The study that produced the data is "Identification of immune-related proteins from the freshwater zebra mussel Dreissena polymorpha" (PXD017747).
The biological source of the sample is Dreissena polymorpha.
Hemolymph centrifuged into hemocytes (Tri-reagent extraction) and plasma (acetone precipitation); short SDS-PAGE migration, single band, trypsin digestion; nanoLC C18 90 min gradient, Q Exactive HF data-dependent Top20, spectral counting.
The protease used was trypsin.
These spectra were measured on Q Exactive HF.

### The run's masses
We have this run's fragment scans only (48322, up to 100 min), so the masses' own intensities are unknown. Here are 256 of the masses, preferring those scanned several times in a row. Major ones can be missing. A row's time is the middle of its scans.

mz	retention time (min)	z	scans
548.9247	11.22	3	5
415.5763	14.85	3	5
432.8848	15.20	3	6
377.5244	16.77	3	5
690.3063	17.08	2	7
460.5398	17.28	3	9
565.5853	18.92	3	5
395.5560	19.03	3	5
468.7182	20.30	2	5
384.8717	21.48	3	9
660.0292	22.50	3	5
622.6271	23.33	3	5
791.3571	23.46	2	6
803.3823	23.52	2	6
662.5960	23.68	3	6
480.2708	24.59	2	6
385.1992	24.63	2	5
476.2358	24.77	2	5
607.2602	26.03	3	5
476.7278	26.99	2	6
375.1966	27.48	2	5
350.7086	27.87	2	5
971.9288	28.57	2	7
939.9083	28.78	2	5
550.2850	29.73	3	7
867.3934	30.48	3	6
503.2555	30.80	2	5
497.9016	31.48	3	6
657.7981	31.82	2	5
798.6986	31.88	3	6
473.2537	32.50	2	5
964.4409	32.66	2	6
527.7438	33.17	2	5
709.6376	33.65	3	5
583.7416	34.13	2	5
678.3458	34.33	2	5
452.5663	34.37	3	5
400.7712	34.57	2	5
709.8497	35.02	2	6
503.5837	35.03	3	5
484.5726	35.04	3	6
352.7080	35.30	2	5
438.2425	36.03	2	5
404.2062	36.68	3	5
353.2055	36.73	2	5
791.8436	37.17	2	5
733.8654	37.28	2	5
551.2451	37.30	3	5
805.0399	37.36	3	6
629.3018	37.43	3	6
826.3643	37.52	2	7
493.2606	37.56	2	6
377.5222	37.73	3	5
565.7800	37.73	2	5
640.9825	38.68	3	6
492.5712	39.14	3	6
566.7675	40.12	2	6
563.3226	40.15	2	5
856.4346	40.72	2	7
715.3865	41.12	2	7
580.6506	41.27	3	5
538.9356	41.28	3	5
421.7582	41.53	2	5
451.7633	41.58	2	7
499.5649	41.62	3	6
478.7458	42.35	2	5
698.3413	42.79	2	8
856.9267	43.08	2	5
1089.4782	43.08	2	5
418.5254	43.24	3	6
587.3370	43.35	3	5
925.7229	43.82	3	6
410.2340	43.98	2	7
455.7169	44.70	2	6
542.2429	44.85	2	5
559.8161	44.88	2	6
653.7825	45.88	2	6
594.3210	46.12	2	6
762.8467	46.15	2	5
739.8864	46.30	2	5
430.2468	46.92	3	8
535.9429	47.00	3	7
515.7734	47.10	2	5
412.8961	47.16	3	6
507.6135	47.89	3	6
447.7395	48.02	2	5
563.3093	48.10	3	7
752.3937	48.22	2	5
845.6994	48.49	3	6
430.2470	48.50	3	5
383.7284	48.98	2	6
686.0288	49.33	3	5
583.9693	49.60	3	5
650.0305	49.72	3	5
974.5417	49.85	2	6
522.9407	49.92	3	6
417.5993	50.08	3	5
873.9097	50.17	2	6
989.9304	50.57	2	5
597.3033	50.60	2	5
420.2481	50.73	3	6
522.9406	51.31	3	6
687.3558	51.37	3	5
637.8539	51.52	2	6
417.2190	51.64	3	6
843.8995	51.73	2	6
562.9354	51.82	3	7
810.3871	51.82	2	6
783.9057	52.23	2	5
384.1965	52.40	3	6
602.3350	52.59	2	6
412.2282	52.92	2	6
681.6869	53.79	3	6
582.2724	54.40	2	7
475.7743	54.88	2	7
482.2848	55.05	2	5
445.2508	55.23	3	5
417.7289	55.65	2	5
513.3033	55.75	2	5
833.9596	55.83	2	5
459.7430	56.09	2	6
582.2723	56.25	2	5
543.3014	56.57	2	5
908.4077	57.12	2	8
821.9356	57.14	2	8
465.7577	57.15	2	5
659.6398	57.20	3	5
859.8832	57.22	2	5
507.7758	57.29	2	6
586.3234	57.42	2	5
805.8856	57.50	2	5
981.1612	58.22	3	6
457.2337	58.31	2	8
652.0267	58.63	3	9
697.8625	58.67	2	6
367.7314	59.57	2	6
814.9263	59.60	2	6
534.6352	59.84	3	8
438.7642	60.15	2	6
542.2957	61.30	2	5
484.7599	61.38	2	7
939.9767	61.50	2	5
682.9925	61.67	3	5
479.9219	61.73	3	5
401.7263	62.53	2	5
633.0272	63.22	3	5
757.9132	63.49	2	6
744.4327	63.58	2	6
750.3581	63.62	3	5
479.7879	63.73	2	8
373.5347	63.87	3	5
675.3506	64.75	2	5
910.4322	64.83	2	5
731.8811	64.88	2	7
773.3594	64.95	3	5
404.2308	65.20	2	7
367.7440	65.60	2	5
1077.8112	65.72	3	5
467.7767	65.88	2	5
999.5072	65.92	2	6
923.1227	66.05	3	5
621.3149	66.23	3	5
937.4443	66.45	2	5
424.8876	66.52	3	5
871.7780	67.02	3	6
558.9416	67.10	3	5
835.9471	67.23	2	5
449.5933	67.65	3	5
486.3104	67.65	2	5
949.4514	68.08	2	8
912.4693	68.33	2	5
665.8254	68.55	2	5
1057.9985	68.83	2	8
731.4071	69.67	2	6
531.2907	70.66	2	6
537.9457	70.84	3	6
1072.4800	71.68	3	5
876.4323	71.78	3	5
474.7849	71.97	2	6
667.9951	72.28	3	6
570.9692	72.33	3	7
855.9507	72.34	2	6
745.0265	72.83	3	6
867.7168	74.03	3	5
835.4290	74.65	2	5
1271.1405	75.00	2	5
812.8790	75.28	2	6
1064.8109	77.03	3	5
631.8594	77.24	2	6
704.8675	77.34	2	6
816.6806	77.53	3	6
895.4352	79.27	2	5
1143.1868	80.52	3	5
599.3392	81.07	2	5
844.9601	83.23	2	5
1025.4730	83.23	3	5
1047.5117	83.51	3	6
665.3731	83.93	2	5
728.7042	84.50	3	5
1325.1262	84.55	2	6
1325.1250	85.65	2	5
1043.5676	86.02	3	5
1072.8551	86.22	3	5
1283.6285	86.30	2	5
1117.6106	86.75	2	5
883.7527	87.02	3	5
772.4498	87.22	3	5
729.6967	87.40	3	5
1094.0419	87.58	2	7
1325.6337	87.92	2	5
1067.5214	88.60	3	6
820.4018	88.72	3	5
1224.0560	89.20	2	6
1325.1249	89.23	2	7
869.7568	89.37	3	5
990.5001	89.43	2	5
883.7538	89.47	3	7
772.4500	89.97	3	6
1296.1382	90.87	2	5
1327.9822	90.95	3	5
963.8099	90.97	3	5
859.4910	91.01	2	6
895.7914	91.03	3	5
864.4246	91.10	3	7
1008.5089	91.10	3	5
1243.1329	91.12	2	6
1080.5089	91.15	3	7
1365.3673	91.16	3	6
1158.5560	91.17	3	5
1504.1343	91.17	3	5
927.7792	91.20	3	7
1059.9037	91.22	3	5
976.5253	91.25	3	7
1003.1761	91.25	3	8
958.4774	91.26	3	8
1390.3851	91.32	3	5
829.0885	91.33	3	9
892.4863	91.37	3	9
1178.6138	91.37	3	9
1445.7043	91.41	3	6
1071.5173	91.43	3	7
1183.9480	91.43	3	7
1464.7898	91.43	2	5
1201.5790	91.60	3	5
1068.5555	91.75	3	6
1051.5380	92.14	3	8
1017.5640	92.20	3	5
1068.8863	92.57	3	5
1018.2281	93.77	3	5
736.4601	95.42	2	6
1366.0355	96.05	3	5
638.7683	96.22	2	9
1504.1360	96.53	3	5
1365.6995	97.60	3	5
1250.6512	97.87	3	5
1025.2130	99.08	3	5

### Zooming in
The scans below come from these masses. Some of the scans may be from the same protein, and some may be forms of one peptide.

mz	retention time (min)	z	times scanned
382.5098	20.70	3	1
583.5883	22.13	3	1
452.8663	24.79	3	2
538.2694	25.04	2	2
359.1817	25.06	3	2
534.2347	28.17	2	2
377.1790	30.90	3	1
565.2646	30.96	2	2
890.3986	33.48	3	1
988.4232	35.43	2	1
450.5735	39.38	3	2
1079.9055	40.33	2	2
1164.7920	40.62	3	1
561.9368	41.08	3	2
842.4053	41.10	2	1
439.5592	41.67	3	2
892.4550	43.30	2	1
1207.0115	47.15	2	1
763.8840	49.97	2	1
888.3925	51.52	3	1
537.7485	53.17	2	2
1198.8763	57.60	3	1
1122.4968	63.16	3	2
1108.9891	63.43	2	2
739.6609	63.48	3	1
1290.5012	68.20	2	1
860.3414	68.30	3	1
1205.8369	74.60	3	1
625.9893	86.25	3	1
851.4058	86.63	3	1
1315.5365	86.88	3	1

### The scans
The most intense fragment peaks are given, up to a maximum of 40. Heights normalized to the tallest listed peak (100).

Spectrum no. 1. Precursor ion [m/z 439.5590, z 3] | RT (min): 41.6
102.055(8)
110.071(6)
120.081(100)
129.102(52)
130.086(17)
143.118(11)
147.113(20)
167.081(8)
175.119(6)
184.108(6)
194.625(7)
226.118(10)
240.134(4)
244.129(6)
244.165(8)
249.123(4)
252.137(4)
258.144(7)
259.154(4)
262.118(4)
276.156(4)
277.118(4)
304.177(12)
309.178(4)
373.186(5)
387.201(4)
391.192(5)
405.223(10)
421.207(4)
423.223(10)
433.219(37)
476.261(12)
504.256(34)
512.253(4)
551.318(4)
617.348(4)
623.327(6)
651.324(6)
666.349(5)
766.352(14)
Assignment: RFEAFDKFEK - confident
Protein: Uncharacterized protein (DPMN_031324, A0A9D4RH80)
Annotated peaks: 147.113 (y1), 276.156 (y2), 423.223 (y3), 551.318 (y4), 666.349 (y5), 304.177 (b2), 433.219 (b3), 504.256 (b4), 651.324 (b5), 766.352 (b6), 129.102 (y1-H2O), 130.086 (y1-NH3), 258.144 (y2-H2O), 512.253 (b8-H2O^2+), 405.223 (a3), 476.261 (a4), 623.327 (a5), 244.129 (int DK), 249.123 (int FE-CO), 277.118 (int FE), 102.055 (imm. E), 120.081 (imm. F)

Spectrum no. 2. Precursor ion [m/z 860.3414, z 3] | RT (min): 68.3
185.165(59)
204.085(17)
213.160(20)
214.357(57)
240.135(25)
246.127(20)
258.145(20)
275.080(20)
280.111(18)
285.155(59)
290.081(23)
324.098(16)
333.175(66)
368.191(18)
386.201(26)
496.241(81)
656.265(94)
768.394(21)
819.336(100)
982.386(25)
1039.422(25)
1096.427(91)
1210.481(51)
Assignment: NGITLNC[+57.0215]EC[+57.0215]FC[+57.0215]NGGYYC[+57.0215]YGEK - confident
Protein: Uncharacterized protein (DPMN_031324, A0A9D4RH80)
Annotated peaks: 333.175 (y3), 496.241 (y4), 656.265 (y5), 819.336 (y6), 982.386 (y7), 1039.422 (y8), 1096.427 (y9), 1210.481 (y10), 285.155 (b3), 386.201 (b4), 258.145 (y2-H2O), 368.191 (b4-H2O), 275.080 (int NC[+57.0215]), 290.081 (int C[+57.0215]E), 324.098 (int YC[+57.0215])

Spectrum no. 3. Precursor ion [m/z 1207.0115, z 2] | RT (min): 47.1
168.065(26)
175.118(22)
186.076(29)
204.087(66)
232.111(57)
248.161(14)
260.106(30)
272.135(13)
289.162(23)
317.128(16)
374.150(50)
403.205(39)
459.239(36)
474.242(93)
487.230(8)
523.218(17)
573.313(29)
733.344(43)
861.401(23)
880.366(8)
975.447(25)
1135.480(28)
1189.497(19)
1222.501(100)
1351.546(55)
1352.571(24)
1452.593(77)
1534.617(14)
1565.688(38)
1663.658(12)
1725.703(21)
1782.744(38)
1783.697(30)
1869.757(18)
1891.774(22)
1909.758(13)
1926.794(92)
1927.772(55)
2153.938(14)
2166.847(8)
Assignment: C[+57.0215]VGGIGSGC[+57.0215]LTESC[+57.0215]NQC[+57.0215]VANNR - confident
Protein: Uncharacterized protein (DPMN_031324, A0A9D4RH80)
Annotated peaks: 175.118 (y1), 289.162 (y2), 403.205 (y3), 474.242 (y4), 573.313 (y5), 733.344 (y6), 861.401 (y7), 975.447 (y8), 1135.480 (y9), 1222.501 (y10), 1351.546 (y11), 1452.593 (y12), 1565.688 (y13), 1725.703 (y14), 1782.744 (y15), 1869.757 (y16), 1926.794 (y17), 2153.938 (y20), 260.106 (b2), 317.128 (b3), 374.150 (b4), 487.230 (b5), 272.135 (y2-NH3), 1909.758 (y17-NH3), 1534.617 (b15-H2O), 1663.658 (b16-NH3), 232.111 (a2), 459.239 (a5)

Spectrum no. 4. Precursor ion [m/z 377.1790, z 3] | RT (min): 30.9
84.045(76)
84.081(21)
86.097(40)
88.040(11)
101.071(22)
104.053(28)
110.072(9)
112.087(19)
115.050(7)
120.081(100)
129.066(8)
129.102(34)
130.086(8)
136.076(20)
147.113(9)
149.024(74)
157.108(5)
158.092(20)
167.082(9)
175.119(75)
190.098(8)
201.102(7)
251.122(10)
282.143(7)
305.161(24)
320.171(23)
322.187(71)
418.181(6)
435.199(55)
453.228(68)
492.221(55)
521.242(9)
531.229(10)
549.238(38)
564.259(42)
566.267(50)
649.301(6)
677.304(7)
Assignment: RYDGGQMFR - confident
Protein: Uncharacterized protein (DPMN_031324, A0A9D4RH80)
Annotated peaks: 175.119 (y1), 322.187 (y2), 453.228 (y3), 320.171 (b2), 435.199 (b3), 492.221 (b4), 549.238 (b5), 677.304 (b6), 157.108 (y1-H2O), 158.092 (y1-NH3), 305.161 (y2-NH3), 564.259 (y4-NH3), 531.229 (b5-H2O), 649.301 (a6), 115.050 (int GG), 84.045 (imm. Q-NH3), 88.040 (imm. D), 101.071 (imm. Q), 104.053 (imm. M), 112.087 (imm. R-NH3), 120.081 (imm. F), 136.076 (imm. Y)

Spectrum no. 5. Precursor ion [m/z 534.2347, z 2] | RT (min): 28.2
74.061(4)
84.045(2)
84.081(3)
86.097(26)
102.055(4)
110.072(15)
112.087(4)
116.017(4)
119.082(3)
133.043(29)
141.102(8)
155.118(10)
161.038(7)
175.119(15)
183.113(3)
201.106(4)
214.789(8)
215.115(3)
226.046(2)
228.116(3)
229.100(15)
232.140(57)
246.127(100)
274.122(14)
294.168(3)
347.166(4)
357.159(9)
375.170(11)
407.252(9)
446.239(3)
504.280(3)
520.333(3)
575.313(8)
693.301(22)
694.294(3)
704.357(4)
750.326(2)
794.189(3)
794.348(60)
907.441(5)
Assignment: C[+57.0215]LTC[+57.0215]SVDGR - confident
Protein: Uncharacterized protein (DPMN_031324, A0A9D4RH80)
Annotated peaks: 175.119 (y1), 232.140 (y2), 347.166 (y3), 446.239 (y4), 693.301 (y6), 794.348 (y7), 907.441 (y8), 274.122 (b2), 375.170 (b3), 215.115 (y2-NH3), 357.159 (b3-H2O), 133.043 (a1), 246.127 (a2), 74.061 (imm. T), 86.097 (imm. L/I), 112.087 (imm. R-NH3)

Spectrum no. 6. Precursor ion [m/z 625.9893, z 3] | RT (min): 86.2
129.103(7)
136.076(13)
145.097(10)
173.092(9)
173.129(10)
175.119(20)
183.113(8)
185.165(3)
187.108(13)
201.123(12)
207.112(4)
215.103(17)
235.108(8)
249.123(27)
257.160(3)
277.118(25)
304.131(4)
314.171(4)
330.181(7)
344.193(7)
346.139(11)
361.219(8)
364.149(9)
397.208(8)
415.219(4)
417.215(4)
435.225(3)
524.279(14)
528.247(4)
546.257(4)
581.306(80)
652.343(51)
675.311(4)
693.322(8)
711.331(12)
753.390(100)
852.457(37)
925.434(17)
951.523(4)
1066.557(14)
Assignment: FESFSIVDVVTAGYSVR - confident
Protein: Uncharacterized protein (DPMN_031324, A0A9D4RH80)
Annotated peaks: 175.119 (y1), 361.219 (y3), 524.279 (y4), 581.306 (y5), 652.343 (y6), 753.390 (y7), 852.457 (y8), 951.523 (y9), 1066.557 (y10), 277.118 (b2), 364.149 (b3), 711.331 (b6), 925.434 (b8), 257.160 (y2-NH3), 344.193 (y3-NH3), 346.139 (b3-H2O), 693.322 (b6-H2O), 249.123 (a2), 145.097 (int TA-CO), 173.092 (int TA), 173.129 (int SI-CO), 183.113 (int SI-H2O), 187.108 (int SV), 201.123 (int SI), 207.112 (int SF-CO), 215.103 (int VD), 235.108 (int SF), 314.171 (int VDV), 415.219 (int SIVD), 435.225 (int SFSI), 136.076 (imm. Y)

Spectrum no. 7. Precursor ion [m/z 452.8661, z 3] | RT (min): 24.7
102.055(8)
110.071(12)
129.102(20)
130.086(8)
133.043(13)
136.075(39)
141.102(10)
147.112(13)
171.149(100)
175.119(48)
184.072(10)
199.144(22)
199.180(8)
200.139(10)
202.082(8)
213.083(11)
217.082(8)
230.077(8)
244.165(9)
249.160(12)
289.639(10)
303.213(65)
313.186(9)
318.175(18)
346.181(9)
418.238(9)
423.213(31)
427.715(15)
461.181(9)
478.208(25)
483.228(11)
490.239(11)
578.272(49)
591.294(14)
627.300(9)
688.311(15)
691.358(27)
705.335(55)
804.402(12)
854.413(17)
Assignment: NDGSEYIC[+57.0215]DKR - confident
Protein: Uncharacterized protein (DPMN_031324, A0A9D4RH80)
Annotated peaks: 175.119 (y1), 303.213 (y2), 418.238 (y3), 578.272 (y4), 289.639 (y4^2+), 691.358 (y5), 346.181 (y5^2+), 854.413 (y6), 427.715 (y6^2+), 230.077 (b2), 483.228 (y7-H2O^2+), 202.082 (a2), 102.055 (imm. E), 133.043 (imm. C(cam)), 136.075 (imm. Y)

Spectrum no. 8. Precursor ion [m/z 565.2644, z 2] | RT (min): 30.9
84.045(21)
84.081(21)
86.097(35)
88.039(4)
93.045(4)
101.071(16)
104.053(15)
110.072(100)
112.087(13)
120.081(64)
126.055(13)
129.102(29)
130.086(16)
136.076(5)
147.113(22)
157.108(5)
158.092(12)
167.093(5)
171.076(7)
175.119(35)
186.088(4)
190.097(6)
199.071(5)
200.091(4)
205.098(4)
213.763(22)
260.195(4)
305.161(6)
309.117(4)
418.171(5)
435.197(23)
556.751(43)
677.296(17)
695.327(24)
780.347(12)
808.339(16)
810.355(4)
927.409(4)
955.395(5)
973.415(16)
The same neutral mass as scan 4, in a different charge state and at about the same time. Shared peaks include scan 4's b3, b6 and y1.
Assignment: RYDGGQMFR - confident
Protein: Uncharacterized protein (DPMN_031324, A0A9D4RH80)
Annotated peaks: 175.119 (y1), 695.327 (y6), 810.355 (y7), 973.415 (y8), 435.197 (b3), 677.296 (b6), 808.339 (b7), 955.395 (b8), 157.108 (y1-H2O), 158.092 (y1-NH3), 305.161 (y2-NH3), 418.171 (b3-NH3), 780.347 (a7), 927.409 (a8), 556.751 (precursor-NH3^2+), 186.088 (int GQ), 84.045 (imm. Q-NH3), 88.039 (imm. D), 101.071 (imm. Q), 104.053 (imm. M), 112.087 (imm. R-NH3), 120.081 (imm. F), 136.076 (imm. Y)

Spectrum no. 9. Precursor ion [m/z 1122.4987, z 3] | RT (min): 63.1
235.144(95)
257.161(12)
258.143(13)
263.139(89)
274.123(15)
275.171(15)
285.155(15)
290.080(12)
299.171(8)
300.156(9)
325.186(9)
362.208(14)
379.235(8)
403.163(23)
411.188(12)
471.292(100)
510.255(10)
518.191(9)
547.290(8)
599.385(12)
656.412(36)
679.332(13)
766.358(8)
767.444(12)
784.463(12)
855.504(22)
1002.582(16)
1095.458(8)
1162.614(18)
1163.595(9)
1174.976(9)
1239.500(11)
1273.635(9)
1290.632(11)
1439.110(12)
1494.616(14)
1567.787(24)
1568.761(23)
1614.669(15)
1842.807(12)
Assignment: YVVQGLEVEC[+57.0215]AC[+57.0215]DC[+57.0215]DGGYQC[+57.0215]FAQGKPVQK - confident
Protein: Uncharacterized protein (DPMN_031324, A0A9D4RH80)
Annotated peaks: 275.171 (y2), 471.292 (y4), 599.385 (y5), 656.412 (y6), 784.463 (y7), 855.504 (y8), 1002.582 (y9), 1162.614 (y10), 1567.787 (y14), 1842.807 (y16), 1174.976 (y20^2+), 1239.500 (y21^2+), 263.139 (b2), 362.208 (b3), 547.290 (b5), 257.161 (y2-H2O), 258.143 (y2-NH3), 767.444 (y7-NH3), 1273.635 (y11-NH3), 1439.110 (b25-H2O^2+), 235.144 (a2), 285.155 (int VQG), 290.080 (int EC[+57.0215]), 299.171 (int QGL), 300.156 (int GLE), 325.186 (int PVQ), 518.191 (int EVEC[+57.0215])

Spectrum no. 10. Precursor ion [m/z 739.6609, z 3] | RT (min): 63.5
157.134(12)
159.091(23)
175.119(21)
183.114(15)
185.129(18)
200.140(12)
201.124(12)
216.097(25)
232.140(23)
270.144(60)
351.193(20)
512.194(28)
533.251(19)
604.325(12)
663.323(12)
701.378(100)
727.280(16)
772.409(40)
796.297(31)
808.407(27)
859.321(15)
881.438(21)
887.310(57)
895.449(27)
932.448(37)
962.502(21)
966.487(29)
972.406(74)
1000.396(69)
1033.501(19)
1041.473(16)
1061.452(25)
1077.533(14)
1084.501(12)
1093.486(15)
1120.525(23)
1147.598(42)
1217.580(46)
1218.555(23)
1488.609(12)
Assignment: C[+39.9949]RPDGTGC[+57.0215]LPSTC[+57.0215]APC[+57.0215]LVGR - likely
Protein: Uncharacterized protein (DPMN_031324, A0A9D4RH80), if the peptide is right
Annotated peaks: 175.119 (y1), 232.140 (y2), 604.325 (y5), 701.378 (y6), 351.193 (y6^2+), 772.409 (y7), 932.448 (y8), 1033.501 (y9), 1120.525 (y10), 1217.580 (y11), 512.194 (b4), 727.280 (b7), 887.310 (b8), 1000.396 (b9), 859.321 (a8), 972.406 (a9), 216.097 (int GTG)

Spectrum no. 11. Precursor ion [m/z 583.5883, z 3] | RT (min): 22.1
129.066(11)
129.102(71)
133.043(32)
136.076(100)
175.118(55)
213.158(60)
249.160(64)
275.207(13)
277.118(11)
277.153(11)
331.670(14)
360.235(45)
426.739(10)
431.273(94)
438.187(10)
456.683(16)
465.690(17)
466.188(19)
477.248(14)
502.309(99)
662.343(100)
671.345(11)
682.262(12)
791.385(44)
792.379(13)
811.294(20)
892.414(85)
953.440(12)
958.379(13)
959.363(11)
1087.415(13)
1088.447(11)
Assignment: C[+39.9949]KGHSEEFEC[+57.0215]AAGKR - likely
Protein: Uncharacterized protein (DPMN_031324, A0A9D4RH80), if the peptide is right
Annotated peaks: 175.118 (y1), 360.235 (y3), 431.273 (y4), 502.309 (y5), 662.343 (y6), 331.670 (y6^2+), 791.385 (y7), 466.188 (b4), 277.118 (b5^2+), 682.262 (b6), 811.294 (b7), 958.379 (b8), 1087.415 (b9), 129.066 (int AG), 133.043 (imm. C(cam))

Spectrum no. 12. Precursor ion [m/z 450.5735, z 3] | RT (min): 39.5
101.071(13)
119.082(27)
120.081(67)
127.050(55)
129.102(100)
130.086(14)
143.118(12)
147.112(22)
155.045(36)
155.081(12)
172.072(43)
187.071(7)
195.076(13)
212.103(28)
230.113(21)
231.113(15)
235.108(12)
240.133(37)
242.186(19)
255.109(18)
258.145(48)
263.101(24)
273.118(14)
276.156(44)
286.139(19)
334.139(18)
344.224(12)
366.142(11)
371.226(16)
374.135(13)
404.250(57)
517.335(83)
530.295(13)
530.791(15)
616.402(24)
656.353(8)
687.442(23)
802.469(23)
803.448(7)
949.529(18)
Assignment: GNTQFDAVIKEK - confident
Protein: Uncharacterized protein (DPMN_031324, A0A9D4RH80)
Annotated peaks: 147.112 (y1), 276.156 (y2), 404.250 (y3), 517.335 (y4), 616.402 (y5), 687.442 (y6), 344.224 (y6^2+), 802.469 (y7), 949.529 (y8), 172.072 (b2), 273.118 (b3), 129.102 (y1-H2O), 130.086 (y1-NH3), 258.145 (y2-H2O), 530.295 (y9-H2O^2+), 530.791 (y9-NH3^2+), 155.045 (b2-NH3), 255.109 (b3-H2O), 187.071 (int DA), 212.103 (int TQ-H2O), 230.113 (int TQ), 235.108 (int FD-CO), 242.186 (int IK), 263.101 (int FD), 286.139 (int DAV), 334.139 (int FDA), 371.226 (int IKE), 101.071 (imm. Q), 120.081 (imm. F)

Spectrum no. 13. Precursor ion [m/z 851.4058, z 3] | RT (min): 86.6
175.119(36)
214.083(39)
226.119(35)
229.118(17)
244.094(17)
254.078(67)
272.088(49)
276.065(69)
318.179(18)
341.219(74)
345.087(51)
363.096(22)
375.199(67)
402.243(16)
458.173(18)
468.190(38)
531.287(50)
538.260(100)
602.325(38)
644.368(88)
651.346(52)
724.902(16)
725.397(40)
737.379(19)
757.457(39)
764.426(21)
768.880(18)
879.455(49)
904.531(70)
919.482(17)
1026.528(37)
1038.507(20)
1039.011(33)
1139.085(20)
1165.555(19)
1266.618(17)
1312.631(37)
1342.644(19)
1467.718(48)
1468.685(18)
Assignment: DC[+57.0215]SIFGR[+0.9840]PYLGGAMFDIIYGGNK - likely / DC[+57.0215]SIFGRPYLGGAMFDIIYGGNK with an M+1 precursor - unlikely
The extra dalton could be deamidation or an isotope peak.
Protein: Uncharacterized protein (DPMN_031324, A0A9D4RH80)
Annotated peaks for the first candidate: 318.179 (y3), 375.199 (y4), 538.260 (y5), 651.346 (y6), 764.426 (y7), 879.455 (y8), 1026.528 (y9), 1342.644 (y13), 1039.011 (y19^2+), 1139.085 (y21^2+), 276.065 (b2), 363.096 (b3), 345.087 (b3-H2O), 458.173 (b4-H2O)

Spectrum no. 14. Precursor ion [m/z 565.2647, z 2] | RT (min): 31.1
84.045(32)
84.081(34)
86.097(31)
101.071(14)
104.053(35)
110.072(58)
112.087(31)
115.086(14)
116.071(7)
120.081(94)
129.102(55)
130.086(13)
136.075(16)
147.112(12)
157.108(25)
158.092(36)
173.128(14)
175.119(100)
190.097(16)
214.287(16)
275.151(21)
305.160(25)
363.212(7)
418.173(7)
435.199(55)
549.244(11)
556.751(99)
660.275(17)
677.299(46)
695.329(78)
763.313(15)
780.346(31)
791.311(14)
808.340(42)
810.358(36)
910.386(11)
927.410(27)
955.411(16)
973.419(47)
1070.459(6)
The same neutral mass as scan 4, at another charge and at about the same time. Recurring here: scan 4's b3, b5, b6 and y1.
Assignment: RYDGGQMFR - confident
Protein: Uncharacterized protein (DPMN_031324, A0A9D4RH80)
Annotated peaks: 175.119 (y1), 695.329 (y6), 810.358 (y7), 973.419 (y8), 435.199 (b3), 549.244 (b5), 677.299 (b6), 808.340 (b7), 955.411 (b8), 157.108 (y1-H2O), 158.092 (y1-NH3), 305.160 (y2-NH3), 418.173 (b3-NH3), 660.275 (b6-NH3), 791.311 (b7-NH3), 780.346 (a7), 927.410 (a8), 556.751 (precursor-NH3^2+), 84.045 (imm. Q-NH3), 101.071 (imm. Q), 104.053 (imm. M), 112.087 (imm. R-NH3), 120.081 (imm. F), 136.075 (imm. Y)

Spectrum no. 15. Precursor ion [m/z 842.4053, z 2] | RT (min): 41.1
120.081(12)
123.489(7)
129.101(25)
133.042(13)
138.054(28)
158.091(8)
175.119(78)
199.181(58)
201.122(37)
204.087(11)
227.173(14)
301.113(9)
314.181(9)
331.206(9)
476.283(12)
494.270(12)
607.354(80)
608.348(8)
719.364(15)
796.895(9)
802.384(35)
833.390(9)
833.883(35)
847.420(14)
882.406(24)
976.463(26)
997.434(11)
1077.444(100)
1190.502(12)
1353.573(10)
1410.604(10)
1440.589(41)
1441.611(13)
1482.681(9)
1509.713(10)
Assignment: IISGC[+57.0215]RDC[+57.0215]DIYGVR - confident
Protein: Uncharacterized protein (DPMN_031324, A0A9D4RH80)
Annotated peaks: 175.119 (y1), 331.206 (y3), 494.270 (y4), 607.354 (y5), 882.406 (y7), 997.434 (y8), 227.173 (b2), 802.384 (b7), 1077.444 (b9), 1190.502 (b10), 1353.573 (b11), 1410.604 (b12), 158.091 (y1-NH3), 314.181 (y3-NH3), 1440.589 (y12-NH3), 199.181 (a2), 833.390 (precursor-H2O^2+), 833.883 (precursor-NH3^2+), 201.122 (int IS), 133.042 (imm. C(cam))
Apparently also in the isolation window: DLDDTM[+15.9949]EQNETLSR, 2+, precursor 841.86. Ions: 476.283 (y4), 719.364 (y6), 847.420 (y7), 976.463 (y8)

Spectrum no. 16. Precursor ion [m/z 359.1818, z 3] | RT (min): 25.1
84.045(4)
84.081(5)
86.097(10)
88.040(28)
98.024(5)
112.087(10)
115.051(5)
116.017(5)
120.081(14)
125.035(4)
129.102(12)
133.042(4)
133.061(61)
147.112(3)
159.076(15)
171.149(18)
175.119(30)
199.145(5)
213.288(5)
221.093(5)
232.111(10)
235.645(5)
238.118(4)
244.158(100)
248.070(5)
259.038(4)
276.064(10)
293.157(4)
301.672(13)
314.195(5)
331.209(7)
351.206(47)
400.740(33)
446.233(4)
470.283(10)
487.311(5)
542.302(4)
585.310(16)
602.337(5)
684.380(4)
Assignment: DC[+57.0215]VVDGVRR - confident
Protein: Uncharacterized protein (DPMN_031324, A0A9D4RH80)
Annotated peaks: 175.119 (y1), 487.311 (y4), 244.158 (y4^2+), 602.337 (y5), 301.672 (y5^2+), 351.206 (y6^2+), 400.740 (y7^2+), 276.064 (b2), 314.195 (y2-NH3), 470.283 (y4-NH3), 235.645 (y4-NH3^2+), 585.310 (y5-NH3), 293.157 (y5-NH3^2+), 684.380 (y6-NH3), 88.040 (a1), 248.070 (a2), 171.149 (int VV-CO), 199.145 (int VV), 112.087 (imm. R-NH3), 133.042 (imm. C(cam))

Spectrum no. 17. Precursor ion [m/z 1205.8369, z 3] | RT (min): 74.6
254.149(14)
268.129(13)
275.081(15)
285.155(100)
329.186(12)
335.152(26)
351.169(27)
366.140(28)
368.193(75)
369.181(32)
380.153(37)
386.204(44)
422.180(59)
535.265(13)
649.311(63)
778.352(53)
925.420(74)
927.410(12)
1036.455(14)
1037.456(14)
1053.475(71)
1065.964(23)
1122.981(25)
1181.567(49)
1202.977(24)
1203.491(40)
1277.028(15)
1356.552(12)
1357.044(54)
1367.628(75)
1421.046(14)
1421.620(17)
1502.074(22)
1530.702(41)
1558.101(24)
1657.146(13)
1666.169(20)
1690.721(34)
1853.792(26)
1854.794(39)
Assignment: NGITLNC[+57.0215]EC[+57.0215]FC[+57.0215]NGGYYC[+57.0215]YGEKQFENLSC[+57.0215]R with an M+2 precursor - confident
Protein: Uncharacterized protein (DPMN_031324, A0A9D4RH80)
Annotated peaks: 335.152 (y2), 422.180 (y3), 535.265 (y4), 649.311 (y5), 778.352 (y6), 925.420 (y7), 1053.475 (y8), 1181.567 (y9), 1367.628 (y11), 1530.702 (y12), 1690.721 (y13), 1853.792 (y14), 927.410 (y14^2+), 1037.456 (y16^2+), 1065.964 (y17^2+), 1122.981 (y18^2+), 1202.977 (y19^2+), 1356.552 (y21^2+), 1421.046 (y22^2+), 1558.101 (y24^2+), 285.155 (b3), 386.204 (b4), 1036.455 (y8-NH3), 268.129 (b3-NH3), 368.193 (b4-H2O), 369.181 (b4-NH3), 275.081 (int NC[+57.0215]), 1357.044 (y21^2+ M+1), 1854.794 (y14 M+1)

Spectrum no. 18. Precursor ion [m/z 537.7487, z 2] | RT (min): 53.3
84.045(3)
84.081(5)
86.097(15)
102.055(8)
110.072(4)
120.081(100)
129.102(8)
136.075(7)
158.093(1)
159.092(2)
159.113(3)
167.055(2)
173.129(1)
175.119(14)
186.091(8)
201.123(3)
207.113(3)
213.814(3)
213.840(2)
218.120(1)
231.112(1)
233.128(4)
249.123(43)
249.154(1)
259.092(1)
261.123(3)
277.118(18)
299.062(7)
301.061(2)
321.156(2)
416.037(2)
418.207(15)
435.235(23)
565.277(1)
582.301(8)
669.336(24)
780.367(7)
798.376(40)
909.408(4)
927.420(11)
Assignment: FEESFPYR - confident
Protein: Uncharacterized protein (DPMN_031324, A0A9D4RH80)
Annotated peaks: 175.119 (y1), 435.235 (y3), 582.301 (y4), 669.336 (y5), 798.376 (y6), 927.420 (y7), 277.118 (b2), 158.093 (y1-NH3), 321.156 (y2-NH3), 418.207 (y3-NH3), 565.277 (y4-NH3), 780.367 (y6-H2O), 909.408 (y7-H2O), 249.123 (a2), 233.128 (int PY-CO), 259.092 (int EE), 261.123 (int PY), 84.045 (imm. E-H2O), 102.055 (imm. E), 120.081 (imm. F), 136.075 (imm. Y)

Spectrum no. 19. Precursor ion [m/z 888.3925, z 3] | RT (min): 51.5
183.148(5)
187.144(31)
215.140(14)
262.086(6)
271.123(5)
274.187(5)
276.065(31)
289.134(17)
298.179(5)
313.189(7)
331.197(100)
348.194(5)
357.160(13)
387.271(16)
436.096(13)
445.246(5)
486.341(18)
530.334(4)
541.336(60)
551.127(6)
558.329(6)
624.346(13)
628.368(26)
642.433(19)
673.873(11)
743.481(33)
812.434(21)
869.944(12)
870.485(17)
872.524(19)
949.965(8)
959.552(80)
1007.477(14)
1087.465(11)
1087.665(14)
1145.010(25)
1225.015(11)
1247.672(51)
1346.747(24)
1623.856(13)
Assignment: ITC[+57.0215]DC[+57.0215]DC[+57.0215]DGGYVC[+57.0215]KSETGVVIVR - confident
Protein: Uncharacterized protein (DPMN_031324, A0A9D4RH80)
Annotated peaks: 274.187 (y2), 387.271 (y3), 486.341 (y4), 642.433 (y6), 743.481 (y7), 872.524 (y8), 959.552 (y9), 1087.665 (y10), 1247.672 (y11), 624.346 (y11^2+), 1346.747 (y12), 673.873 (y12^2+), 1623.856 (y15), 812.434 (y15^2+), 869.944 (y16^2+), 949.965 (y17^2+), 1007.477 (y18^2+), 1145.010 (y20^2+), 1225.015 (y21^2+), 215.140 (b2), 357.160 (b3-H2O), 187.144 (a2), 262.086 (int TC[+57.0215]), 276.065 (int C[+57.0215]D), 289.134 (int C[+57.0215]K), 436.096 (int C[+57.0215]DC[+57.0215]), 551.127 (int C[+57.0215]DC[+57.0215]D)

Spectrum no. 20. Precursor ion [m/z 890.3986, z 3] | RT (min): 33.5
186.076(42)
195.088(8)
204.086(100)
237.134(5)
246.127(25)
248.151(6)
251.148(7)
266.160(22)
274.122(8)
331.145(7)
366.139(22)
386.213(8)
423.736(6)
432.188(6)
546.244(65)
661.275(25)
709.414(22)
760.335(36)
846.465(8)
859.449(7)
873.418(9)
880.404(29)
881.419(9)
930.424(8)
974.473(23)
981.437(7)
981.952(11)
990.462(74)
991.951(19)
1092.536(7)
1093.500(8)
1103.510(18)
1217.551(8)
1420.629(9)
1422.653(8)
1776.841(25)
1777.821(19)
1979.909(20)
Assignment: C[+57.0215]LGTKNETIVDC[+57.0215]GPGR with an N-glycan of about 892 Da, composition not settled - probable
Protein: Uncharacterized protein (DPMN_031324, A0A9D4RH80)
Annotated peaks: 386.213 (y4), 546.244 (y5), 661.275 (y6), 760.335 (y7), 873.418 (y8), 974.473 (y9), 1103.510 (y10), 1217.551 (y11), 274.122 (b2), 331.145 (b3), 432.188 (b4), 246.127 (a2), 186.076 (HexNAc-H2O oxonium), 204.086 (HexNAc oxonium), 366.139 (HexHexNAc oxonium), 990.462 (Y1^2+), 1776.841 (Y0), 1979.909 (Y1)

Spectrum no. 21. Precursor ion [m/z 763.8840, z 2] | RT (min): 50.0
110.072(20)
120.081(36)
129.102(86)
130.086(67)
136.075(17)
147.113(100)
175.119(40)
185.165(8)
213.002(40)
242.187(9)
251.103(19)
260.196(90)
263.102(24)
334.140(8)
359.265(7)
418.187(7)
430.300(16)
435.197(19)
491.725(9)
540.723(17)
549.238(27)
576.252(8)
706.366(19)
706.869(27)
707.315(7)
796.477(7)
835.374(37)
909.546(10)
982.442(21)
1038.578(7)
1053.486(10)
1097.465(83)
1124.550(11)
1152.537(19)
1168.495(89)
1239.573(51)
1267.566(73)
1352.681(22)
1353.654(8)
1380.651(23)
Assignment: DYRGNTQFDAVIK - confident
Protein: Uncharacterized protein (DPMN_031324, A0A9D4RH80)
Annotated peaks: 147.113 (y1), 260.196 (y2), 359.265 (y3), 430.300 (y4), 706.366 (y12^2+), 435.197 (b3), 707.315 (b6), 835.374 (b7), 418.187 (b7^2+), 982.442 (b8), 491.725 (b8^2+), 1097.465 (b9), 549.238 (b9^2+), 1168.495 (b10), 1267.566 (b11), 1380.651 (b12), 129.102 (y1-H2O), 130.086 (y1-NH3), 242.187 (y2-H2O), 540.723 (b9-NH3^2+), 576.252 (b10-NH3^2+), 251.103 (a2), 1239.573 (a11), 263.102 (int FD), 334.140 (int FDA), 120.081 (imm. F), 136.075 (imm. Y), 706.869 (y12^2+ M+1)

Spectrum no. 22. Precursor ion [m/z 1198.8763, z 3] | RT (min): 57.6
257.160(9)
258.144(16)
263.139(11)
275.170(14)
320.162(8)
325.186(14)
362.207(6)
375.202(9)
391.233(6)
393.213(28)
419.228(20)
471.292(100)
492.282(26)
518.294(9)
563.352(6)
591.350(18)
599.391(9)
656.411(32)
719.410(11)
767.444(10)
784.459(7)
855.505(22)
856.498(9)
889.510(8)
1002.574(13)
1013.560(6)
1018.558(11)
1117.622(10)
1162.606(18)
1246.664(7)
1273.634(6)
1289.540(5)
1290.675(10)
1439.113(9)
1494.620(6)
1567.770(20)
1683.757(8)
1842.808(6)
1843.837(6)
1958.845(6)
Relative to scan 9, this peptide measures about 229.13 Da heavier. Shared peaks include that scan's y5, y6, y7, y8, y9, y10, y14 and y16. Shifted by that mass: scan 9's b2 to 492.282 (b4 here), b3 to 591.350 (b5 here).
Assignment: TKYVVQGLEVEC[+57.0215]AC[+57.0215]DC[+57.0215]DGGYQC[+57.0215]FAQGKPVQK - confident
Protein: Uncharacterized protein (DPMN_031324, A0A9D4RH80)
Annotated peaks: 275.170 (y2), 471.292 (y4), 599.391 (y5), 656.411 (y6), 784.459 (y7), 855.505 (y8), 1002.574 (y9), 1162.606 (y10), 1290.675 (y11), 1567.770 (y14), 1842.808 (y16), 393.213 (b3), 492.282 (b4), 591.350 (b5), 719.410 (b6), 889.510 (b8), 1018.558 (b9), 1117.622 (b10), 1246.664 (b11), 257.160 (y2-H2O), 258.144 (y2-NH3), 767.444 (y7-NH3), 1273.634 (y11-NH3), 375.202 (b3-H2O), 563.352 (a5), 263.139 (int YV), 325.186 (int PVQ), 362.207 (int YVV), 391.233 (int KYV)

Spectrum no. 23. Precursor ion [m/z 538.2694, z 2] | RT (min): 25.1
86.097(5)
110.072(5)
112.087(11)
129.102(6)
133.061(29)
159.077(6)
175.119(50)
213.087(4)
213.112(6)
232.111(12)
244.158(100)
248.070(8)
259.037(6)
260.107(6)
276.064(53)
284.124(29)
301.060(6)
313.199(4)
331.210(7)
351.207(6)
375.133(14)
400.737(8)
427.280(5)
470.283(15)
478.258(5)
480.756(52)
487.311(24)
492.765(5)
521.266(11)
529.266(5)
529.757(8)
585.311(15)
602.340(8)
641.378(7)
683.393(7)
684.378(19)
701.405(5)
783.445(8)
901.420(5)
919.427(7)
Same neutral mass as scan 16, at another charge and at about the same time. The peaks in common include that scan's b2, y1, y4, y4^2+, y5, y6^2+ and y7^2+.
Assignment: DC[+57.0215]VVDGVRR - confident
Protein: Uncharacterized protein (DPMN_031324, A0A9D4RH80)
Annotated peaks: 175.119 (y1), 487.311 (y4), 244.158 (y4^2+), 602.340 (y5), 701.405 (y6), 351.207 (y6^2+), 400.737 (y7^2+), 480.756 (y8^2+), 276.064 (b2), 375.133 (b3), 901.420 (b8), 470.283 (y4-NH3), 585.311 (y5-NH3), 683.393 (y6-H2O), 684.378 (y6-NH3), 783.445 (y7-NH3), 248.070 (a2), 529.266 (precursor-H2O^2+), 529.757 (precursor-NH3^2+), 232.111 (int C[+57.0215]V-CO), 260.107 (int C[+57.0215]V), 313.199 (int GVR), 112.087 (imm. R-NH3)

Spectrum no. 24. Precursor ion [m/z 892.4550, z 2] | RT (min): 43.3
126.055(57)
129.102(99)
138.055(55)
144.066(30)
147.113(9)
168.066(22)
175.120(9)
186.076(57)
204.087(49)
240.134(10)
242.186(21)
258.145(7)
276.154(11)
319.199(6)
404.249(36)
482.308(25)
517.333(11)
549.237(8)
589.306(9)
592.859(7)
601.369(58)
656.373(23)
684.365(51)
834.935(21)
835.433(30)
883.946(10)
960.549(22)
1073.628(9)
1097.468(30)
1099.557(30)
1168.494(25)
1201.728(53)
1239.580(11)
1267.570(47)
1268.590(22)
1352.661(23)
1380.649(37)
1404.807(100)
Compared with scan 21, this peptide measures about 257.14 Da heavier. The peaks in common include scan 21's b9, b9^2+, b10, b11, b12 and y1. Shifted by that mass, divided by the ion's charge: that scan's y2 to 517.333 (y4 here), y12^2+ to 834.935 (y14^2+ here).
Assignment: DYRGNTQFDAVIKEK - confident
Protein: Uncharacterized protein (DPMN_031324, A0A9D4RH80)
Annotated peaks: 147.113 (y1), 276.154 (y2), 404.249 (y3), 517.333 (y4), 834.935 (y14^2+), 1097.468 (b9), 549.237 (b9^2+), 1168.494 (b10), 1267.570 (b11), 1380.649 (b12), 129.102 (y1-H2O), 258.145 (y2-H2O), 1239.580 (a11), 1352.661 (a12), 883.946 (precursor-NH3^2+), 835.433 (y14^2+ M+1)

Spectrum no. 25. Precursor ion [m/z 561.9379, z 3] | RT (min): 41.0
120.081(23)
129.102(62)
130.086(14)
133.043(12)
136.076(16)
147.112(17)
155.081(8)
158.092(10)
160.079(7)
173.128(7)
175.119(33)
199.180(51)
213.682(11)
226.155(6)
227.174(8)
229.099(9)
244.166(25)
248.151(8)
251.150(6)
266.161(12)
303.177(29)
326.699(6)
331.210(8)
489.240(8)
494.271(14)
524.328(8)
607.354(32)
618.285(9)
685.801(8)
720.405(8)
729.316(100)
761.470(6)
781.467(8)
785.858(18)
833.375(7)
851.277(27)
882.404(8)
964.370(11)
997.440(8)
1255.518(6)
The same neutral mass as scan 15, in a different charge state and at about the same time. Shared peaks include that scan's b2, y1, y3, y4, y5 and y8.
Assignment: IISGC[+57.0215]RDC[+57.0215]DIYGVR - confident
Protein: Uncharacterized protein (DPMN_031324, A0A9D4RH80)
Annotated peaks: 175.119 (y1), 331.210 (y3), 494.271 (y4), 607.354 (y5), 997.440 (y8), 685.801 (y11^2+), 729.316 (y12^2+), 785.858 (y13^2+), 227.174 (b2), 158.092 (y1-NH3), 199.180 (a2), 133.043 (imm. C(cam)), 136.076 (imm. Y)

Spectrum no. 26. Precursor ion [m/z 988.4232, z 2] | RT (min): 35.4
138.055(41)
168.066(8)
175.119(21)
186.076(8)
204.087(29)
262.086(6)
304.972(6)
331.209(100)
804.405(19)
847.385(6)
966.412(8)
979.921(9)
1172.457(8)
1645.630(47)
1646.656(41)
Assignment: TC[+57.0215]YTNTC[+57.0215]RDC[+57.0215]VVDGVR - probable
Protein: Uncharacterized protein (DPMN_031324, A0A9D4RH80)
Annotated peaks: 175.119 (y1), 331.209 (y3), 804.405 (y7), 262.086 (b2), 1172.457 (b9), 1645.630 (b13), 979.921 (precursor-NH3^2+)

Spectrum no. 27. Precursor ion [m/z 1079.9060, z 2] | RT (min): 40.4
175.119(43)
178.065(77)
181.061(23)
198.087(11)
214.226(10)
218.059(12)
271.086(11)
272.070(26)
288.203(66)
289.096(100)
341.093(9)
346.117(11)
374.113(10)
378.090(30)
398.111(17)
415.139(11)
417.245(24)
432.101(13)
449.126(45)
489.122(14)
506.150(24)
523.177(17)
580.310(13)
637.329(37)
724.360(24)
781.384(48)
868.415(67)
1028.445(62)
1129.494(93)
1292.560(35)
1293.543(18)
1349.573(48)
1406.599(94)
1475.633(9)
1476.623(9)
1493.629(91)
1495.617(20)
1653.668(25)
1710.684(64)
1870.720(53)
Assignment: C[+57.0215]QC[+57.0215]GC[+57.0215]SGGYTC[+57.0215]SGSGYEIR - confident
Protein: Uncharacterized protein (DPMN_031324, A0A9D4RH80)
Annotated peaks: 175.119 (y1), 288.203 (y2), 417.245 (y3), 580.310 (y4), 637.329 (y5), 724.360 (y6), 781.384 (y7), 868.415 (y8), 1028.445 (y9), 1129.494 (y10), 1292.560 (y11), 1349.573 (y12), 1406.599 (y13), 1493.629 (y14), 1653.668 (y15), 1710.684 (y16), 1870.720 (y17), 289.096 (b2), 449.126 (b3), 506.150 (b4), 1475.633 (y14-H2O), 271.086 (b2-H2O), 272.070 (b2-NH3), 432.101 (b3-NH3), 489.122 (b4-NH3), 218.059 (int C[+57.0215]G), 346.117 (int QC[+57.0215]G), 378.090 (int C[+57.0215]GC[+57.0215])

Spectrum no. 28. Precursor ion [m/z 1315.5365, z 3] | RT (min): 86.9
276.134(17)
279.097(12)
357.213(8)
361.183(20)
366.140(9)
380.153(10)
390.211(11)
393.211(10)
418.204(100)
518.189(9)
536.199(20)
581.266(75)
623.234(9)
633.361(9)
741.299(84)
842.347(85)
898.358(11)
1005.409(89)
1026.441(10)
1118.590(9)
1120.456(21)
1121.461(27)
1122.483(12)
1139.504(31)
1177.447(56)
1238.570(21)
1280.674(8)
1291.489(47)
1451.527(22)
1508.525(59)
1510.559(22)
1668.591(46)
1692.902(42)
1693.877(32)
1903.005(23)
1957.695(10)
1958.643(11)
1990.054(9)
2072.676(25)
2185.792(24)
Assignment: DYEGASQFQLVYSGLVLDC[+57.0215]EC[+57.0215]GC[+57.0215]NGDYTC[+57.0215]YGEGR with an M+2 precursor - confident
Protein: Uncharacterized protein (DPMN_031324, A0A9D4RH80)
Annotated peaks: 361.183 (y3), 418.204 (y4), 581.266 (y5), 741.299 (y6), 842.347 (y7), 1005.409 (y8), 1120.456 (y9), 1177.447 (y10), 1291.489 (y11), 1451.527 (y12), 1668.591 (y14), 2072.676 (y17), 2185.792 (y18), 279.097 (b2), 536.199 (b5), 623.234 (b6), 898.358 (b8), 1139.504 (b10), 1238.570 (b11), 518.189 (b5-H2O), 1122.483 (b10-NH3), 276.134 (int QF), 357.213 (int SGLV), 1121.461 (y9 M+1)

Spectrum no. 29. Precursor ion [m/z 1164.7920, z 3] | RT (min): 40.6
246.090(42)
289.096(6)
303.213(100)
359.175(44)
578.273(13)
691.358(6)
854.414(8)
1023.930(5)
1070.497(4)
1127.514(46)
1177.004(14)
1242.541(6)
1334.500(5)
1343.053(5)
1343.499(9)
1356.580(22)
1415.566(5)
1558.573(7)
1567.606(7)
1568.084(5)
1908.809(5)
Assignment: NMLC[+57.0215]QC[+57.0215]GC[+57.0215]DGSYHC[+57.0215]TYKNDGSEYIC[+57.0215]DKR with an M+1 precursor - probable / NMLC[+57.0215]Q[+0.9840]C[+57.0215]GC[+57.0215]DGSYHC[+57.0215]TYKNDGSEYIC[+57.0215]DKR - unlikely
The extra dalton could be deamidation or an isotope peak.
Protein: Uncharacterized protein (DPMN_031324, A0A9D4RH80)
Annotated peaks for the first candidate: 303.213 (y2), 578.273 (y4), 691.358 (y5), 854.414 (y6), 1070.497 (y8), 1127.514 (y9), 1242.541 (y10), 1356.580 (y11), 1908.809 (y15), 1177.004 (y19^2+), 1343.053 (y22^2+), 246.090 (b2), 359.175 (b3), 1558.573 (y25-NH3^2+), 289.096 (int C[+57.0215]Q)

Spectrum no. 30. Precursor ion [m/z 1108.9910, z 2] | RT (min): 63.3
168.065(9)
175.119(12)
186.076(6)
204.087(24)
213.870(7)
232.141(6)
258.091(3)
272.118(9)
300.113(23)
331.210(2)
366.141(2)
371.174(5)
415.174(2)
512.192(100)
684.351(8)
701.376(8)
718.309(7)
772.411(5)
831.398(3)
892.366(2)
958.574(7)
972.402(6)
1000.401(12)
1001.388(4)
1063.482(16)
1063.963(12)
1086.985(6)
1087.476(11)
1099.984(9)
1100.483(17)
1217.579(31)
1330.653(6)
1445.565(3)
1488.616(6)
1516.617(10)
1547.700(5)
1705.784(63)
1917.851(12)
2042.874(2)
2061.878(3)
Assignment: C[+39.9949]RPDGTGC[+57.0215]LPSTC[+57.0215]APC[+57.0215]LVGR - likely
Protein: Uncharacterized protein (DPMN_031324, A0A9D4RH80), if the peptide is right
Annotated peaks: 175.119 (y1), 232.141 (y2), 331.210 (y3), 701.376 (y6), 772.411 (y7), 1217.579 (y11), 1330.653 (y12), 1547.700 (y14), 1705.784 (y16), 1917.851 (y18), 300.113 (b2), 512.192 (b4), 1000.401 (b9), 1445.565 (b13), 1516.617 (b14), 2042.874 (b19), 684.351 (y6-NH3), 272.118 (a2), 972.402 (a9), 1099.984 (precursor-H2O^2+), 1100.483 (precursor-NH3^2+), 258.091 (int PC[+57.0215]), 371.174 (int C[+57.0215]LP)

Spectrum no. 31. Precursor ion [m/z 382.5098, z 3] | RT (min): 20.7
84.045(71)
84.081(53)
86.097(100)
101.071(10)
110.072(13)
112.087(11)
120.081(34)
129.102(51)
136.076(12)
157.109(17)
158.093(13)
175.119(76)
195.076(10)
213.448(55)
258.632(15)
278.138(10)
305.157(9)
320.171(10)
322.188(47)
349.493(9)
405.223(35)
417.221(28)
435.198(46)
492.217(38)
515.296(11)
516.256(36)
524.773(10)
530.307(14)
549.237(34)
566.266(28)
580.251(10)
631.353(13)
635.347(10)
Against scan 4, this peptide measures about 15.99 Da heavier. The peaks in common include scan 4's b2, b3, b4, b5, y1 and y2.
Assignment: RYDGGQM[+15.9949]FR - confident
Protein: Uncharacterized protein (DPMN_031324, A0A9D4RH80)
Annotated peaks: 175.119 (y1), 322.188 (y2), 320.171 (b2), 435.198 (b3), 492.217 (b4), 549.237 (b5), 157.109 (y1-H2O), 158.093 (y1-NH3), 305.157 (y2-NH3), 405.223 (y3-CH4SO), 580.251 (y4-NH3), 84.045 (imm. Q-NH3), 101.071 (imm. Q), 112.087 (imm. R-NH3), 120.081 (imm. F), 136.076 (imm. Y)

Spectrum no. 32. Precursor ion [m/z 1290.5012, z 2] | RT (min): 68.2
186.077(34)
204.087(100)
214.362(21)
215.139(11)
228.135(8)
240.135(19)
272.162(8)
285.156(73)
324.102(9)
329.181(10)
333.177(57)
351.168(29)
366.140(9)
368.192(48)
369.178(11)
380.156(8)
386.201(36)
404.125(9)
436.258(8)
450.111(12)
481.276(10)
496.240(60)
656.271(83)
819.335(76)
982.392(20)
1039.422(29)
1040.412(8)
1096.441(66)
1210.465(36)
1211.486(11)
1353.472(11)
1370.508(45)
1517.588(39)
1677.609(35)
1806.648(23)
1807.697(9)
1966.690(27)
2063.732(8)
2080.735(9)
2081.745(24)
Compared with scan 2, this peptide measures about 0.99 Da heavier. Shared peaks include scan 2's b4, y3, y4, y5, y6, y7, y8 and y9.
Assignment: NGITLN[+0.9840]C[+57.0215]EC[+57.0215]FC[+57.0215]NGGYYC[+57.0215]YGEK - probable / NGITLNC[+57.0215]EC[+57.0215]FC[+57.0215]NGGYYC[+57.0215]YGEK with an M+1 precursor - unlikely
The extra dalton could be deamidation or an isotope peak.
Protein: Uncharacterized protein (DPMN_031324, A0A9D4RH80)
Annotated peaks for the first candidate: 333.177 (y3), 496.240 (y4), 656.271 (y5), 819.335 (y6), 982.392 (y7), 1039.422 (y8), 1096.441 (y9), 1517.588 (y12), 1677.609 (y13), 1806.648 (y14), 1966.690 (y15), 2081.745 (y16), 285.156 (b3), 386.201 (b4), 1370.508 (b11), 2063.732 (y16-H2O), 368.192 (b4-H2O), 369.178 (b4-NH3), 481.276 (b5-H2O), 1353.472 (b11-NH3), 215.139 (int IT), 272.162 (int GIT), 324.102 (int YC[+57.0215]), 450.111 (int C[+57.0215]EC[+57.0215])

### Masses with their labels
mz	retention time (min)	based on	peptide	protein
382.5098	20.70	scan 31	RYDGGQM[+15.9949]FR	Uncharacterized protein (A0A9D4RH80)
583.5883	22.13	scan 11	C[+39.9949]KGHSEEFEC[+57.0215]AAGKR (uncertain)	Uncharacterized protein (A0A9D4RH80), if the peptide is right
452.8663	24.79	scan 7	NDGSEYIC[+57.0215]DKR	Uncharacterized protein (A0A9D4RH80)
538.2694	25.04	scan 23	DC[+57.0215]VVDGVRR	Uncharacterized protein (A0A9D4RH80)
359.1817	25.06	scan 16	DC[+57.0215]VVDGVRR	Uncharacterized protein (A0A9D4RH80)
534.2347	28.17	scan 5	C[+57.0215]LTC[+57.0215]SVDGR	Uncharacterized protein (A0A9D4RH80)
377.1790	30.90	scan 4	RYDGGQMFR	Uncharacterized protein (A0A9D4RH80)
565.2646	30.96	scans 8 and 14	RYDGGQMFR	Uncharacterized protein (A0A9D4RH80)
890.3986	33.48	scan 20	C[+57.0215]LGTKNETIVDC[+57.0215]GPGR carrying about 892 Da of N-glycan of unsettled composition	Uncharacterized protein (A0A9D4RH80)
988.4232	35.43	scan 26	TC[+57.0215]YTNTC[+57.0215]RDC[+57.0215]VVDGVR	Uncharacterized protein (A0A9D4RH80)
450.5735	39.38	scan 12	GNTQFDAVIKEK	Uncharacterized protein (A0A9D4RH80)
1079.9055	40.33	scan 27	C[+57.0215]QC[+57.0215]GC[+57.0215]SGGYTC[+57.0215]SGSGYEIR	Uncharacterized protein (A0A9D4RH80)
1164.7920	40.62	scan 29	NMLC[+57.0215]QC[+57.0215]GC[+57.0215]DGSYHC[+57.0215]TYKNDGSEYIC[+57.0215]DKR with an M+1 precursor	Uncharacterized protein (A0A9D4RH80)
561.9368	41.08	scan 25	IISGC[+57.0215]RDC[+57.0215]DIYGVR	Uncharacterized protein (A0A9D4RH80)
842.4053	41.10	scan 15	IISGC[+57.0215]RDC[+57.0215]DIYGVR	Uncharacterized protein (A0A9D4RH80)
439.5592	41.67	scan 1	RFEAFDKFEK	Uncharacterized protein (A0A9D4RH80)
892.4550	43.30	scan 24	DYRGNTQFDAVIKEK	Uncharacterized protein (A0A9D4RH80)
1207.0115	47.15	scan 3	C[+57.0215]VGGIGSGC[+57.0215]LTESC[+57.0215]NQC[+57.0215]VANNR	Uncharacterized protein (A0A9D4RH80)
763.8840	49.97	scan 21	DYRGNTQFDAVIK	Uncharacterized protein (A0A9D4RH80)
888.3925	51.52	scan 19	ITC[+57.0215]DC[+57.0215]DC[+57.0215]DGGYVC[+57.0215]KSETGVVIVR	Uncharacterized protein (A0A9D4RH80)
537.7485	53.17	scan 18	FEESFPYR	Uncharacterized protein (A0A9D4RH80)
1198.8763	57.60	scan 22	TKYVVQGLEVEC[+57.0215]AC[+57.0215]DC[+57.0215]DGGYQC[+57.0215]FAQGKPVQK	Uncharacterized protein (A0A9D4RH80)
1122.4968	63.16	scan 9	YVVQGLEVEC[+57.0215]AC[+57.0215]DC[+57.0215]DGGYQC[+57.0215]FAQGKPVQK	Uncharacterized protein (A0A9D4RH80)
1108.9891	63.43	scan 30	C[+39.9949]RPDGTGC[+57.0215]LPSTC[+57.0215]APC[+57.0215]LVGR (uncertain)	Uncharacterized protein (A0A9D4RH80), if the peptide is right
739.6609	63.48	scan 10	C[+39.9949]RPDGTGC[+57.0215]LPSTC[+57.0215]APC[+57.0215]LVGR (uncertain)	Uncharacterized protein (A0A9D4RH80), if the peptide is right
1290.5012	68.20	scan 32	NGITLN[+0.9840]C[+57.0215]EC[+57.0215]FC[+57.0215]NGGYYC[+57.0215]YGEK	Uncharacterized protein (A0A9D4RH80)
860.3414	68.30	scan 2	NGITLNC[+57.0215]EC[+57.0215]FC[+57.0215]NGGYYC[+57.0215]YGEK	Uncharacterized protein (A0A9D4RH80)
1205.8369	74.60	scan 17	NGITLNC[+57.0215]EC[+57.0215]FC[+57.0215]NGGYYC[+57.0215]YGEKQFENLSC[+57.0215]R with an M+2 precursor	Uncharacterized protein (A0A9D4RH80)
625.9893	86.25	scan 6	FESFSIVDVVTAGYSVR	Uncharacterized protein (A0A9D4RH80)
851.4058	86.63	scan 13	DC[+57.0215]SIFGR[+0.9840]PYLGGAMFDIIYGGNK (uncertain)	Uncharacterized protein (A0A9D4RH80)
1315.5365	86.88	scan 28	DYEGASQFQLVYSGLVLDC[+57.0215]EC[+57.0215]GC[+57.0215]NGDYTC[+57.0215]YGEGR with an M+2 precursor	Uncharacterized protein (A0A9D4RH80)

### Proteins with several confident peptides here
- Scans 1, 2, 3, 4, 5, 6, 7, 8, 9, 12, 13, 14, 15, 16, 17, 18, 19, 20, 21, 22, 23, 24, 25, 26, 27, 28, 29, 31 and 32: 23 peptides of Uncharacterized protein (DPMN_031324, A0A9D4RH80). These scans cover residues 63-91, 386-394, 446-522, 573-606, 693-728, 816-846, 852-868, 870-877, 1032-1045, 1073-1088, 1103-1145 and 1162-1171 of its 3067 residues. Scans 10, 11 and 30 may belong here too.